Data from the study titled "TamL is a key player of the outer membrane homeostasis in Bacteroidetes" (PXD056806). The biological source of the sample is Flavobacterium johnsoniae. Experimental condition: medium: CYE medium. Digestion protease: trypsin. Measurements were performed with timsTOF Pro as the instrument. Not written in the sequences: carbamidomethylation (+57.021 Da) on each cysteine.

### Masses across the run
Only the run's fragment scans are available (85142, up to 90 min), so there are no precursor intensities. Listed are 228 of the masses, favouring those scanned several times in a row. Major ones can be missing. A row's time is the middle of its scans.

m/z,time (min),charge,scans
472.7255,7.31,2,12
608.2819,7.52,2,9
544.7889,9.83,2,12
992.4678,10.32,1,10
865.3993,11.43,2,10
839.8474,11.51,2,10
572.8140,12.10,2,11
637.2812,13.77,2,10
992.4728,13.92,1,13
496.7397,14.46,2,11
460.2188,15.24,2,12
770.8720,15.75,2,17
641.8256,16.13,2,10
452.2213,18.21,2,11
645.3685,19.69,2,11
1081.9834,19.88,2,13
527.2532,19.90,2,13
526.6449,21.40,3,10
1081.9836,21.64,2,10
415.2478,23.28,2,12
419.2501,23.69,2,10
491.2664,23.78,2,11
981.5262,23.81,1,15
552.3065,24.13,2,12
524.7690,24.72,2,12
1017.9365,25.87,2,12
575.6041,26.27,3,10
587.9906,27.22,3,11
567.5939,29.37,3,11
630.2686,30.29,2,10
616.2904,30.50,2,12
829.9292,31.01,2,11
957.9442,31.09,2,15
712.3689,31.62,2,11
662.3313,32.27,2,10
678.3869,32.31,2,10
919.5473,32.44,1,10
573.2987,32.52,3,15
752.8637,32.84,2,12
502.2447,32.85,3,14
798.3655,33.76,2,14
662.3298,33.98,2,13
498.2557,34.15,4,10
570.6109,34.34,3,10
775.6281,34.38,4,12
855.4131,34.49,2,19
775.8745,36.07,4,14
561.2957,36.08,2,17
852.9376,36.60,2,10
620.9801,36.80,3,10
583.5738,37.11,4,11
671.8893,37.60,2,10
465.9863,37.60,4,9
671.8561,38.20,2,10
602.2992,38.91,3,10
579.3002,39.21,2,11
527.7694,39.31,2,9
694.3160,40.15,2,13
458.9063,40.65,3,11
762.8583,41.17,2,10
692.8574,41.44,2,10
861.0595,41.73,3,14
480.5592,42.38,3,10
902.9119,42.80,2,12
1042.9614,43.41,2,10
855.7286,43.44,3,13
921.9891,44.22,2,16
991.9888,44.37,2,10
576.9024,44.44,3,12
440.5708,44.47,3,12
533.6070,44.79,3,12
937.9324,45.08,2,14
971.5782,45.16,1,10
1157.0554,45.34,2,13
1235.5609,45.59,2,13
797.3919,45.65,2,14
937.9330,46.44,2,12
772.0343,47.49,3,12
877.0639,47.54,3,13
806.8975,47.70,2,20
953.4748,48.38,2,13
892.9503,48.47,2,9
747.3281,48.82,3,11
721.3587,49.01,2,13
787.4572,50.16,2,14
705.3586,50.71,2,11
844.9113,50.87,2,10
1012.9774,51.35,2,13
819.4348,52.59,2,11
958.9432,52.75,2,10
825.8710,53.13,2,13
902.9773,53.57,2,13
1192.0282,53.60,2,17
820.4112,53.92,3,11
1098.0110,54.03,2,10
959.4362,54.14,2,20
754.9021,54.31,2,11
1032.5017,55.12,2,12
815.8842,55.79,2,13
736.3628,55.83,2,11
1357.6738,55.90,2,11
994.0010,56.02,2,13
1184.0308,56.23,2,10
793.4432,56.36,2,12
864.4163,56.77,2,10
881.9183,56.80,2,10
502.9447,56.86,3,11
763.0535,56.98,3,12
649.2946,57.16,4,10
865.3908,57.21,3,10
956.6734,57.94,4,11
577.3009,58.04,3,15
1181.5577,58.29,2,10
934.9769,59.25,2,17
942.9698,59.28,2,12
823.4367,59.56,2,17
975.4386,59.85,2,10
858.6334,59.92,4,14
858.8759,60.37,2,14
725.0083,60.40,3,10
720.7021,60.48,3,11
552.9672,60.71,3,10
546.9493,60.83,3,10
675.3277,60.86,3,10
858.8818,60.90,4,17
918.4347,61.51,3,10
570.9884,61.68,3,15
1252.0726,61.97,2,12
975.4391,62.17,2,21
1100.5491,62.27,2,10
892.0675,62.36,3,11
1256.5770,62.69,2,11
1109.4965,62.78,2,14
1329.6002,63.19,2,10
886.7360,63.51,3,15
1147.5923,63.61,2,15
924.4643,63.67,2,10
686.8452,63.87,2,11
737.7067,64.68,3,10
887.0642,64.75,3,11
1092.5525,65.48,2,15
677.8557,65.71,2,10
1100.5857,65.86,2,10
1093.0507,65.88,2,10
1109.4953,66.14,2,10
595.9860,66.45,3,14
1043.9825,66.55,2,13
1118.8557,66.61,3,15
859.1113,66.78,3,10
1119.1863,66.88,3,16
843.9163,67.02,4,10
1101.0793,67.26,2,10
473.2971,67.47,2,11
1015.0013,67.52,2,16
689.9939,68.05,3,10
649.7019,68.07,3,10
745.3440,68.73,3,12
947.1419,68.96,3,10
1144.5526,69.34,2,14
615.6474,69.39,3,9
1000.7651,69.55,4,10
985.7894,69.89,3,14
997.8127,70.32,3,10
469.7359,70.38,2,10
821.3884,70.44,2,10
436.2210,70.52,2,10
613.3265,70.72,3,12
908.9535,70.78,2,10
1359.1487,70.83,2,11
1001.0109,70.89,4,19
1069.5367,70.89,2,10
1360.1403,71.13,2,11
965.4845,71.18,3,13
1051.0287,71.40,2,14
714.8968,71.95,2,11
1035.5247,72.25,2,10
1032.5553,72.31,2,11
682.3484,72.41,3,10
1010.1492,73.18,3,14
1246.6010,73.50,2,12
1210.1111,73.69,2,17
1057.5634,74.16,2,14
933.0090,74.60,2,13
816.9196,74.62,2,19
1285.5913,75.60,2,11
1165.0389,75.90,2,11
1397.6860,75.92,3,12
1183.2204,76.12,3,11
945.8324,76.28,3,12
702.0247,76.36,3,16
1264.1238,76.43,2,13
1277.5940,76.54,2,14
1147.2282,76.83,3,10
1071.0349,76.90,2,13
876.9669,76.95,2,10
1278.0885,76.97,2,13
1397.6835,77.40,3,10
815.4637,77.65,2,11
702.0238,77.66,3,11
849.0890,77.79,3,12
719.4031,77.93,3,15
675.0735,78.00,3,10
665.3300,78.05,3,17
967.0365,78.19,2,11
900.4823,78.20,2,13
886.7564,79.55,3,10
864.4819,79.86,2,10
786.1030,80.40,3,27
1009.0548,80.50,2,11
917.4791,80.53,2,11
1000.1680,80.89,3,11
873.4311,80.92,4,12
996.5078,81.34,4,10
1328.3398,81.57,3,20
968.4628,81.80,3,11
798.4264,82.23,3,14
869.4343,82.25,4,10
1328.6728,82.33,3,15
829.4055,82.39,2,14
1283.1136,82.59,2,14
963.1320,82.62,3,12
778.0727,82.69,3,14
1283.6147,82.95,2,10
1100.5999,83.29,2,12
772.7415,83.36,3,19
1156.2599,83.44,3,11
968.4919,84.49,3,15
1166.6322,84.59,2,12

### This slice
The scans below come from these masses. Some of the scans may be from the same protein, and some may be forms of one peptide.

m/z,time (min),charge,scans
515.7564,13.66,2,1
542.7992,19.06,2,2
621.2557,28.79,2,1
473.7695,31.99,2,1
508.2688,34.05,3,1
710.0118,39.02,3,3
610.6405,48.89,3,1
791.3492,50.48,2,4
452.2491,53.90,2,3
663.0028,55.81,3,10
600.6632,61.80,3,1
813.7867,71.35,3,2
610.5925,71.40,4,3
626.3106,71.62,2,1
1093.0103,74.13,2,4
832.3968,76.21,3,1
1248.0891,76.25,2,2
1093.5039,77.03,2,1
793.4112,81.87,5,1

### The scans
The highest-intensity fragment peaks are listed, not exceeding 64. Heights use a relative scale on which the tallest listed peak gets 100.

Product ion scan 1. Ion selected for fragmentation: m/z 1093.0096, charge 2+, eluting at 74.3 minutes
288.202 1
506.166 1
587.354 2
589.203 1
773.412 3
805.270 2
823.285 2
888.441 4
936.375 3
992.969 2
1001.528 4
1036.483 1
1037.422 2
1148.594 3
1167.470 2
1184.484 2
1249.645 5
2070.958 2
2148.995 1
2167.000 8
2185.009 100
Interpreted peaks: {"y2 +LR": 288.202, "y5 +EGI": 587.354, "y7 +GE": 773.412, "y8 +D": 888.441, "y9 +L": 1001.528, "y10 +F": 1148.594, "y11 +T": 1249.645, "y19": 2070.958, "b5": 506.166, "b8 +TSE": 823.285, "b9 +I": 936.375, "b10 +T": 1037.422, "b11 +F": 1184.484, "b6-H2O": 589.203, "b8-H2O": 805.270, "b11-NH3": 1167.470, "prec": 2185.009}
Call: NSGSCTSEITFLDGEEGILR, probability 99%

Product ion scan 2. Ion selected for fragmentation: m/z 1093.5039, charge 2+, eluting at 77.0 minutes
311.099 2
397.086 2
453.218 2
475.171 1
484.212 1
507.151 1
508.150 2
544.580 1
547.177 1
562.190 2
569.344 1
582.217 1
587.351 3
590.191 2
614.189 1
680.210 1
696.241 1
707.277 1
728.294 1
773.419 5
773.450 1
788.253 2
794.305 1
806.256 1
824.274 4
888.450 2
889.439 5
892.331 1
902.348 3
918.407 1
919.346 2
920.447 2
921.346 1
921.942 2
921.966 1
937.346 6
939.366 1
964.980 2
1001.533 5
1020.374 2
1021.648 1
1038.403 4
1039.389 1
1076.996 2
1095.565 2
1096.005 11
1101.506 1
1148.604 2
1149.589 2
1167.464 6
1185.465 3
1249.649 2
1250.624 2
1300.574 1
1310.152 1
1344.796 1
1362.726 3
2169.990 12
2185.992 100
Against scan 1, this peptide measures about 0.99 Da heavier. Shared peaks include that scan's y5, y7, y8, y9, y10 and y11. Moved by the same mass: scan 1's b5 to 507.151, b8 to 824.274, b9 to 937.346, b10 to 1038.403, b11 to 1185.465.
Interpreted peaks: {"y5": 587.351, "y7 +GE": 773.419, "y8 +D": 888.450, "y9 +L": 1001.533, "y10 +F": 1148.604, "y11 +T": 1249.649, "y12 +I": 1362.726, "y16 2+": 920.447, "b5": 507.151, "b8 +TSE": 824.274, "b9 +I": 937.346, "b10 +T": 1038.403, "b11 +F": 1185.465, "y5-H2O": 569.344, "b6-H2O": 590.191, "b8-H2O": 806.256, "b9-H2O": 919.346, "b10-H2O": 1020.374, "b11-H2O": 1167.464, "prec": 2185.992}
Call: N[Deamidated]SGSCTSEITFLDGEEGILR, probability 90%

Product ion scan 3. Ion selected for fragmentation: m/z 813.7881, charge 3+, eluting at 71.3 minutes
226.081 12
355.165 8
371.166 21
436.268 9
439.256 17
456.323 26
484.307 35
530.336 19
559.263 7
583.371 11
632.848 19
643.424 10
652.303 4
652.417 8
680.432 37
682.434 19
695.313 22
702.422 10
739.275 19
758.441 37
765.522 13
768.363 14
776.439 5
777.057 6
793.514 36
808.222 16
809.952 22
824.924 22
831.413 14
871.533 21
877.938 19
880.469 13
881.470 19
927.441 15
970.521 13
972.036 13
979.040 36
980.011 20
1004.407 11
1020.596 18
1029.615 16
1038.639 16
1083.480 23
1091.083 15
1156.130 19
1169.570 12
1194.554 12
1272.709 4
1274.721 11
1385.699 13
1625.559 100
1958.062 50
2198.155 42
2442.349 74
Interpreted peaks: {"y4": 530.336, "y5 +I": 643.424, "y6 +D": 758.441, "y7 +I": 871.533, "y7 2+": 436.268, "y9 +SA": 1029.615, "y11 +NE": 1272.709, "y16 2+": 880.469, "y20": 2198.155, "y21 2+ +I": 1156.130, "b4": 484.307, "b6 +PV": 680.432, "b7 +I": 793.514, "b10 +TGS": 1038.639, "y20-NH3 2+": 1091.083, "b10-H2O": 1020.596, "b12-NH3 2+": 632.848, "a7": 765.522, "internal-ELPV": 439.256}
Call: KIELPVITGSENESAIDINKLR, probability 99%

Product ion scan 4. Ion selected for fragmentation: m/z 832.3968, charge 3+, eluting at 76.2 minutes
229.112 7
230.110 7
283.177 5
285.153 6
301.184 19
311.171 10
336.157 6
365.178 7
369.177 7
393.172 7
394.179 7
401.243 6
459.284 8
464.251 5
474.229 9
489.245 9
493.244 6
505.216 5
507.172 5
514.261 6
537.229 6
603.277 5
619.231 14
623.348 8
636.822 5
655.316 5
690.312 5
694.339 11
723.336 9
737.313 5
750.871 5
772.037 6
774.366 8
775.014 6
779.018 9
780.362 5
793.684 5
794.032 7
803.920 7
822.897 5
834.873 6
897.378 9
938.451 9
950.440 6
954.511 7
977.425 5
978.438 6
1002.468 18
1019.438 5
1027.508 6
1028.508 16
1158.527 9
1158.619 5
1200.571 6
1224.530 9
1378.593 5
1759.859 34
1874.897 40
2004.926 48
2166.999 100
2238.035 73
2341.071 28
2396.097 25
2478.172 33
Interpreted peaks: {"y4": 459.284, "y8": 1027.508, "y8 2+": 514.261, "y9 +M": 1158.527, "y14": 1759.859, "y15 +D": 1874.897, "y16 2+ +E": 1002.468, "y17 +Y": 2166.999, "y18 +A": 2238.035, "y19 3+ +T": 780.362, "y20 +G": 2396.097, "b11": 1224.530, "y13-H2O 2+": 822.897, "b4-H2O": 311.171, "b5-H2O": 474.229, "b6-H2O": 603.277, "b9-H2O": 978.438, "internal-TAY": 336.157}
Call: VGTAYEDPYLDLMFEEYSKPK, probability 99%

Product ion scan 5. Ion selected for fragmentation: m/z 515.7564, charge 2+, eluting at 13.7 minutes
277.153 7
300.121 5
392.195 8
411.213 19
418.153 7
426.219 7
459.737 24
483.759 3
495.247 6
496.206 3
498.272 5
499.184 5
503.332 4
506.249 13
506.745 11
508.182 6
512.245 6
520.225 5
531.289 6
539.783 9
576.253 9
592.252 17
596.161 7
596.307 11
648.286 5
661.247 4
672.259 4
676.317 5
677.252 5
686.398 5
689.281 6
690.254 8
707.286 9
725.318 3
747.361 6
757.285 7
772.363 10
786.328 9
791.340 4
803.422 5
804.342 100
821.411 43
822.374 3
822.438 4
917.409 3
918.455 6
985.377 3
Interpreted peaks: {"y5": 592.252, "y6 +D": 707.286, "y7 +P": 804.342, "y8 +L": 917.409, "y6-H2O": 689.281, "y6-NH3": 690.254, "y7-H2O": 786.328, "prec-H2O 2+": 506.745, "internal-PDS": 300.121}
Call: ILPDSNEDK, probability 99%

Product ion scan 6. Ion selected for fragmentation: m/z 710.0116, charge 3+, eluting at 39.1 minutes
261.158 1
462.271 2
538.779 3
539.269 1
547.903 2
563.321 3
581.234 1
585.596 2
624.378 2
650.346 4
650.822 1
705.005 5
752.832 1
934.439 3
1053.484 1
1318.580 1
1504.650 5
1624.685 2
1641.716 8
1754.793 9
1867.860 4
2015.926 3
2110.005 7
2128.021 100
Interpreted peaks: {"y4": 462.271, "y5 +T": 563.321, "y6 +S": 650.346, "y11": 1318.580, "y13 +AD": 1504.650, "y13 2+": 752.832, "y14 +H": 1641.716, "y15 +L": 1754.793, "y15 3+": 585.596, "y16 +I": 1867.860, "y16 2+": 934.439, "b2 +LF": 261.158, "b5 +ILH": 624.378, "b9 2+": 538.779, "y14-NH3": 1624.685, "b11-H2O 2+": 650.822, "prec": 2128.021}
Call: LFILHADHEQNCSTSTVR, probability 99%

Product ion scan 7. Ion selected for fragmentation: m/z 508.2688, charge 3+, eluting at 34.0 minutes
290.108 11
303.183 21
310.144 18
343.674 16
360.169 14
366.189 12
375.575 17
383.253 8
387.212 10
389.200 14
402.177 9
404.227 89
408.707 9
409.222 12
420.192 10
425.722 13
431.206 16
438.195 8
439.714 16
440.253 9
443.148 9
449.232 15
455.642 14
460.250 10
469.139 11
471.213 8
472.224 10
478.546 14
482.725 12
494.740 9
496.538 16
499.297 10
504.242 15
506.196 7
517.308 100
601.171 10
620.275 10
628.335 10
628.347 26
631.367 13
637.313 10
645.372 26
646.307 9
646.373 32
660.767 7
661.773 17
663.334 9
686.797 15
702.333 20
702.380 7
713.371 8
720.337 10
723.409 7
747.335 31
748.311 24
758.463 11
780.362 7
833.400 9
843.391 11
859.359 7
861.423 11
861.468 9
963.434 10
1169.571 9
Interpreted peaks: none
Call: no confident match

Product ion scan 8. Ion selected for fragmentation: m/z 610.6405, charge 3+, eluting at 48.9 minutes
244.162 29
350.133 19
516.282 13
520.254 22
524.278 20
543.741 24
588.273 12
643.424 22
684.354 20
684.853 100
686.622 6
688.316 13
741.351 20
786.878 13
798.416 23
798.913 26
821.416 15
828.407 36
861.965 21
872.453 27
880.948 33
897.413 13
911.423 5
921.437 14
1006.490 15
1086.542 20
Interpreted peaks: none
Call: unknown

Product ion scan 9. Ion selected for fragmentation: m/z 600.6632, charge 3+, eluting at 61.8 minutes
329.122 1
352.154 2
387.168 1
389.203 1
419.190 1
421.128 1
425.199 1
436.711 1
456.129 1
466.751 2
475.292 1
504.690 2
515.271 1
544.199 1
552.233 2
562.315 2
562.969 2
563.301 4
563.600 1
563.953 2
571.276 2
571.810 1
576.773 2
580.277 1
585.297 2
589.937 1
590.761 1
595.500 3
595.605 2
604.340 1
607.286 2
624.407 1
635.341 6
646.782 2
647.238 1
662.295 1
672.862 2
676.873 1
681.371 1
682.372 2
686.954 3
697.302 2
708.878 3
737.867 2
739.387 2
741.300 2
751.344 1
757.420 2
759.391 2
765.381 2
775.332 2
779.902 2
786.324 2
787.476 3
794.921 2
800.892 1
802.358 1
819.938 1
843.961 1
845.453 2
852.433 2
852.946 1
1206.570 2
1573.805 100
Interpreted peaks: {"y5": 562.315, "y12 2+": 681.371, "y14 +PD": 1573.805, "y15 2+ +L": 843.961, "y15 3+": 562.969, "b10 2+": 563.301, "b12 2+ +LN": 676.873, "y12-NH3 2+": 672.862}
Call: ILPDSNEDKILNSITK, probability 65% / ILPDSNEDKIINSITK, probability 25%

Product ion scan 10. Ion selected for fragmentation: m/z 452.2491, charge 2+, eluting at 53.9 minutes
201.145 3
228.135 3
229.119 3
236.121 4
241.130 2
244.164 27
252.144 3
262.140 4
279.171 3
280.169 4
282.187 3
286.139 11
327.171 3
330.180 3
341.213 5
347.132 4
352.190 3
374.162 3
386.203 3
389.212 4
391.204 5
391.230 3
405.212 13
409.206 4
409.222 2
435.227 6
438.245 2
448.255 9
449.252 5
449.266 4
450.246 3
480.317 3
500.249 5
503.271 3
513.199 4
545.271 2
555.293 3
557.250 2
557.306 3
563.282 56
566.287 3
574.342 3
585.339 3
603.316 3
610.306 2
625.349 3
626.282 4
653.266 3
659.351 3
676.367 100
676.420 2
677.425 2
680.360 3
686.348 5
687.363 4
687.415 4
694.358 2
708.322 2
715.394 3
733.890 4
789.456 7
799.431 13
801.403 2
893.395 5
Interpreted peaks: {"y2 +PK": 244.164, "y3 +F": 391.230, "y4 +G": 448.255, "y5 +D": 563.282, "y6 +I": 676.367, "y7 +I": 789.456, "b2 +NI": 228.135, "b3 +I": 341.213, "y5-H2O": 545.271, "y6-NH3": 659.351, "y6-NH3 2+": 330.180, "internal-ID": 229.119, "internal-IDG": 286.139}
Call: NIIDGFPK, probability 99%

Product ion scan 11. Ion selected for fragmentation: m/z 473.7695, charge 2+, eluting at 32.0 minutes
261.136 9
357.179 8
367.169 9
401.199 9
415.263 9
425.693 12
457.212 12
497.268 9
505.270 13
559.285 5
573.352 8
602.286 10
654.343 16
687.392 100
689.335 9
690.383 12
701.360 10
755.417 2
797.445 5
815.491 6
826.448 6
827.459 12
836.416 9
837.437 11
Interpreted peaks: {"y4": 573.352, "y5 +N": 687.392, "y6 +K": 815.491}
Call: MKNWVIR, probability 75% / another sequence or form, probability 25%

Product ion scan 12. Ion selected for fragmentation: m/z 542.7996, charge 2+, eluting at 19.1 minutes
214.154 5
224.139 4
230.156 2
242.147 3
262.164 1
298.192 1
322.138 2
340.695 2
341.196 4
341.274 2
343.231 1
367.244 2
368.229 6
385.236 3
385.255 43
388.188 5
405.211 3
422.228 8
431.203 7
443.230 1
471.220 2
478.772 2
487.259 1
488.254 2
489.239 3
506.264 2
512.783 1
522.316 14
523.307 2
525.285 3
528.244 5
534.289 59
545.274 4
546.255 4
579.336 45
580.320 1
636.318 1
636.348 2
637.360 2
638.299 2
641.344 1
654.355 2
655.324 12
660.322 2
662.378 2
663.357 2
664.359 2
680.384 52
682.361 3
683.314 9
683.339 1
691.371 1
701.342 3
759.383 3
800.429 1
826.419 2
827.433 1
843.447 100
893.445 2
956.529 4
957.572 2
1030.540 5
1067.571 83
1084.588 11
Interpreted peaks: {"y3 +PLR": 385.255, "y4 +H": 522.316, "y5 +G": 579.336, "y6 +T": 680.384, "y6 2+": 340.695, "y7 +Y": 843.447, "y7 2+": 422.228, "y8 +I": 956.529, "y8 2+": 478.772, "b2 +QI": 242.147, "b3 +Y": 405.211, "b4 +T": 506.264, "y3-H2O": 367.244, "y3-NH3": 368.229, "y6-H2O": 662.378, "y6-NH3": 663.357, "y7-NH3": 826.419, "b2-H2O": 224.139, "b3-NH3": 388.188, "b4-H2O": 488.254, "b4-NH3": 489.239, "b5-H2O": 545.274, "b5-NH3": 546.255, "b6-NH3": 683.314, "b8-NH3": 893.445, "a2": 214.154, "prec-NH3 2+": 534.289, "prec": 1084.588, "internal-YTG": 322.138}
Call: QIYTGHPLR, probability 99%

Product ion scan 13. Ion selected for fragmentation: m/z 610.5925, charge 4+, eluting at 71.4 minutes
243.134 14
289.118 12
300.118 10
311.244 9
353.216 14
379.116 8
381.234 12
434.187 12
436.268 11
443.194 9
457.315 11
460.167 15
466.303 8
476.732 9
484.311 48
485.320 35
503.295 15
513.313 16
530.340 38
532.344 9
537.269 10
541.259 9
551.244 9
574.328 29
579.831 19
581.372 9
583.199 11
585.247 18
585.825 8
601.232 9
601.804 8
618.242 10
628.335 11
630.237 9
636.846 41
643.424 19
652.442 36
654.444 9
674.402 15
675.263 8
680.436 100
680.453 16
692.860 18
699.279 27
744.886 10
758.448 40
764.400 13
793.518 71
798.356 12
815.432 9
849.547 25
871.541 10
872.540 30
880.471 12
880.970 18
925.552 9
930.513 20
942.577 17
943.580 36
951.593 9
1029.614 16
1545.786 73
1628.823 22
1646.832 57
The same neutral mass as scan 3, at another charge and at about the same time. Shared peaks include that scan's b7, y4, y5, y6, y7, y7 2+, y9 and y16 2+.
Interpreted peaks: {"y4": 530.340, "y5 +I": 643.424, "y6 +D": 758.448, "y7 +I": 871.541, "y7 2+": 436.268, "y8 +A": 942.577, "y9 +S": 1029.614, "y10 2+ +E": 579.831, "y11 2+ +N": 636.846, "y13 2+ +SE": 744.886, "y14 +G": 1545.786, "y15 +T": 1646.832, "y16 2+ +I": 880.471, "b4": 484.311, "b5 +P": 581.372, "b6 +V": 680.436, "b7 +I": 793.518, "b9 +TG": 951.593, "y4-NH3": 513.313, "y8-NH3": 925.552, "y11-NH3 2+": 628.335, "y12-NH3 2+": 692.860, "y14-H2O 2+": 764.400, "y15-H2O": 1628.823, "b3-H2O": 353.216, "b4-H2O": 466.303, "a6": 652.442, "internal-IE": 243.134, "internal-SENE": 460.167, "y16 2+ isotope": 880.970}
Call: KIELPVITGSENESAIDINKLR, probability 99%

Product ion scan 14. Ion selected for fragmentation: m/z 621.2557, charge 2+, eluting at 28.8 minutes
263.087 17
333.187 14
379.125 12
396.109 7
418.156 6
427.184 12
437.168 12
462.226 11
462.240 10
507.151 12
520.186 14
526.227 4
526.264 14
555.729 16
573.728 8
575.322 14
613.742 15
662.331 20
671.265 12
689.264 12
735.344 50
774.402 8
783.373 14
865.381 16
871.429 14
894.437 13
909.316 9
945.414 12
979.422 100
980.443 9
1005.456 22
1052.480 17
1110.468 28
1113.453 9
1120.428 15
Interpreted peaks: {"y3 +SAR": 333.187, "y4 +E": 462.226, "y5 +L": 575.322, "y6 +C": 735.344, "y8 +DE": 979.422, "y9 +M": 1110.468, "y9 2+": 555.729, "b2 +MM": 263.087, "b4 +DE": 507.151, "b7 +CLE": 909.316}
Call: MMDECLESAR, probability 99%

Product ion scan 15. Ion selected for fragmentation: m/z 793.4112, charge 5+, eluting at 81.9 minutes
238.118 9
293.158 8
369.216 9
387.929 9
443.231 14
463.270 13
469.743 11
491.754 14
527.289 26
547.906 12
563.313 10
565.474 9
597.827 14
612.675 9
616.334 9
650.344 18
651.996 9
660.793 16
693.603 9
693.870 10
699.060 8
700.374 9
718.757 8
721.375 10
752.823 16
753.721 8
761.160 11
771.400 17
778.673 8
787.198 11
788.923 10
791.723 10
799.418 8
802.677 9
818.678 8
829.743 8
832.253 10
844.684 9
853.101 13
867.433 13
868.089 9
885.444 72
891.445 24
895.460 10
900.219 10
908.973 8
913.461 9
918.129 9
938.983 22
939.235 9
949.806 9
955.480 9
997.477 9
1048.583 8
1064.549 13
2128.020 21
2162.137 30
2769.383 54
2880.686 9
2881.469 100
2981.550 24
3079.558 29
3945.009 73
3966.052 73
Interpreted peaks: {"y5": 563.313, "y6 +S": 650.344, "y13 2+": 752.823, "y14 3+ +H": 547.906, "y18": 2128.020, "y25": 2881.469, "y28 3+ +NPV": 1064.549, "b4": 369.216, "b7 +PYA": 700.374, "b8 +A": 771.400, "b9 +N": 885.444, "b9-H2O": 867.433}
Call: LPTGPYAANPVIVNALDKLFILHADHEQNCSTSTVR picked at isotope +1, probability 65% / LPTGPYAANPVIVN[Deamidated]ALDKLFILHADHEQNCSTSTVR, probability 20%

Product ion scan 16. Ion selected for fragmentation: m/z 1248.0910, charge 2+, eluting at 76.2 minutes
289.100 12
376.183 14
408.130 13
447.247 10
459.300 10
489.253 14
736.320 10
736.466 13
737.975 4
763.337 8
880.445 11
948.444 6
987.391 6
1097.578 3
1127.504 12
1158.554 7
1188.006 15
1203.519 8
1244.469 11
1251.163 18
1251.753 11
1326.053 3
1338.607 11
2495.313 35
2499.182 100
Interpreted peaks: {"y4": 459.300, "y7 +EEY": 880.445, "y9 +MF": 1158.554, "b7": 736.320}
Call: VGTAYEDPYLDLMFEEYSKPK, probability 60% / another sequence or form, probability 40%

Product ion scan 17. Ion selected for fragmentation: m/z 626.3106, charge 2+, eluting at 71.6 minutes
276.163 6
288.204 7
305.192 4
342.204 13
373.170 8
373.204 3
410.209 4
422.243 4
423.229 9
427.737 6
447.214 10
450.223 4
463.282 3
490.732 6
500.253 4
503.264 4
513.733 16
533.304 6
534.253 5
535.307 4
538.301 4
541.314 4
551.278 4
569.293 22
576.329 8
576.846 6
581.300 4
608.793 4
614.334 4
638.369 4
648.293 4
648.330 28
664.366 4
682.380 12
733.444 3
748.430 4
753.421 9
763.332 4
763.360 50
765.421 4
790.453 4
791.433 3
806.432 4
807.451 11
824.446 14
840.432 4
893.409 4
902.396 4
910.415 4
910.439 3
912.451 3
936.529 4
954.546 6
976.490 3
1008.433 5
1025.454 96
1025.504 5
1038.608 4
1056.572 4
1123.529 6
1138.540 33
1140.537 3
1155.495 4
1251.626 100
Interpreted peaks: none
Call: not identified

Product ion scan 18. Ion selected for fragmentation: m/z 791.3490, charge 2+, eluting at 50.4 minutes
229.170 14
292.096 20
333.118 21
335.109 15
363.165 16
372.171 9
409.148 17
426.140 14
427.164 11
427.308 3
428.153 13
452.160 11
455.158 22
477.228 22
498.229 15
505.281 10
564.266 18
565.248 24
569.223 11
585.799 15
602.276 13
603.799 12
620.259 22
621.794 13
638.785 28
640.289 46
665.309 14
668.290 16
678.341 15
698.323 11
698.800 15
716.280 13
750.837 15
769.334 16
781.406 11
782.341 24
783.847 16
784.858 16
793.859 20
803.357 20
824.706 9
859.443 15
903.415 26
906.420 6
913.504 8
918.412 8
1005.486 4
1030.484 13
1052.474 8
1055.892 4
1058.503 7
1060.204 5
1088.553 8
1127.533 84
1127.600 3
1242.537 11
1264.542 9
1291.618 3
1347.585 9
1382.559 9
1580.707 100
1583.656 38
Interpreted peaks: {"y4": 477.228, "y5 +Y": 640.289, "y6 +Y": 803.357, "y8 +LN": 1030.484, "y9 +P": 1127.533, "y9 2+": 564.266, "b3 +SM[Oxidation]G": 292.096, "b4 +Y": 455.158, "a4": 427.164, "prec-H2O 2+": 782.341}
Call: SM[Oxidation]GYPLNYYDNTK, probability 99%

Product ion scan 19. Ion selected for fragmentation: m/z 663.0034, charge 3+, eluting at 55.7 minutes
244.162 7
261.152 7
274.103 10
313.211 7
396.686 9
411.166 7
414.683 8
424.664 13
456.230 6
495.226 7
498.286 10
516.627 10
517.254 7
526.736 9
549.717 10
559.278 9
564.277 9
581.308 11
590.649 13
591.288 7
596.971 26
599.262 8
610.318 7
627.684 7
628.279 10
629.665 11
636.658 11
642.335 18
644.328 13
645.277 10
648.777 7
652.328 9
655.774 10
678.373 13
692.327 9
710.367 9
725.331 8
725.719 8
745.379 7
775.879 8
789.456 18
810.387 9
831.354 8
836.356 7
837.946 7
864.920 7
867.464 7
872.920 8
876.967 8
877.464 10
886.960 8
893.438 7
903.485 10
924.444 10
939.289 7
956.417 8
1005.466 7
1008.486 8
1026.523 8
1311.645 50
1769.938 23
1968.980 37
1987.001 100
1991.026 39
Against scan 10, the neutral mass is about 1083.50 Da heavier. Shared peaks include scan 10's y2 and y7. Moved by the same mass: that scan's b2 to 1311.645 (b11 here).
Interpreted peaks: {"y2 +PK": 244.162, "y7": 789.456, "y8 +N": 903.485, "y13 2+": 775.879, "b8": 956.417, "b11 +KNI": 1311.645, "y10-NH3 2+": 581.308, "b7-NH3 2+": 396.686, "prec": 1987.001}
Call: HSLVNEEM[Oxidation]KNIIDGFPK, probability 90%

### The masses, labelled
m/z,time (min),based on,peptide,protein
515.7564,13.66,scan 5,ILPDSNEDK,Predicted PurR-regulated permease PerM (A0A1M5IEV6)
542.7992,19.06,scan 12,QIYTGHPLR,Citrate synthase (A0A1M5L6G4)
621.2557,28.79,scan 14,MMDECLESAR,GCN5-related N-acetyltransferase (A5F9R4)
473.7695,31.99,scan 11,MKNWVIR (uncertain),"GCN5-related N-acetyltransferase (A5F9R4), if the peptide is right"
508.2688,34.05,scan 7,unassigned,-
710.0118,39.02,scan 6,LFILHADHEQNCSTSTVR,Citrate synthase (A0A1M5L6G4)
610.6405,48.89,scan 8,unassigned,-
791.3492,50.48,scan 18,SM[Oxidation]GYPLNYYDNTK,Citrate synthase (A0A1M5L6G4)
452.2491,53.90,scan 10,NIIDGFPK,Citrate synthase (A0A1M5L6G4)
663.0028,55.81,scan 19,HSLVNEEM[Oxidation]KNIIDGFPK,Citrate synthase (A0A1M5L6G4)
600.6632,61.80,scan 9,ILPDSNEDKILNSITK (I or L uncertain),Predicted PurR-regulated permease PerM (A0A1M5IEV6)
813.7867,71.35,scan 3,KIELPVITGSENESAIDINKLR,Citrate synthase (A0A1M5L6G4)
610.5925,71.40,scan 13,KIELPVITGSENESAIDINKLR,Citrate synthase (A0A1M5L6G4)
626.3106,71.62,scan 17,unassigned,-
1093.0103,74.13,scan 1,NSGSCTSEITFLDGEEGILR,Citrate synthase (A0A1M5L6G4)
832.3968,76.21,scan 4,VGTAYEDPYLDLMFEEYSKPK,GCN5-related N-acetyltransferase (A5F9R4)
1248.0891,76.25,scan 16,VGTAYEDPYLDLMFEEYSKPK (uncertain),"GCN5-related N-acetyltransferase (A5F9R4), if the peptide is right"
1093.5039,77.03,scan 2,N[Deamidated]SGSCTSEITFLDGEEGILR,Citrate synthase (A0A1M5L6G4)
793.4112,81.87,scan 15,LPTGPYAANPVIVNALDKLFILHADHEQNCSTSTVR picked at isotope +1 (uncertain),Citrate synthase (A0A1M5L6G4)

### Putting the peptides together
- Scans 1, 2, 3, 6, 10, 12, 13, 15, 18 and 19: 8 peptides of Citrate synthase (SAMN05444388_103357, A0A1M5L6G4). These scans cover residues 13-34, 48-67, 110-126, 179-191, 204-239 and 411-419 of its 425 residues.
- Scans 4 and 14: 2 peptides of GCN5-related N-acetyltransferase (Fjoh_5056, A5F9R4). These scans cover residues 33-53 and 102-111 of its 161 residues. Scans 11 and 16 may belong here too.
- Scans 5 and 9: 2 peptides of Predicted PurR-regulated permease PerM (SAMN05444388_10268, A0A1M5IEV6). These scans cover residues 186-201 of its 363 residues.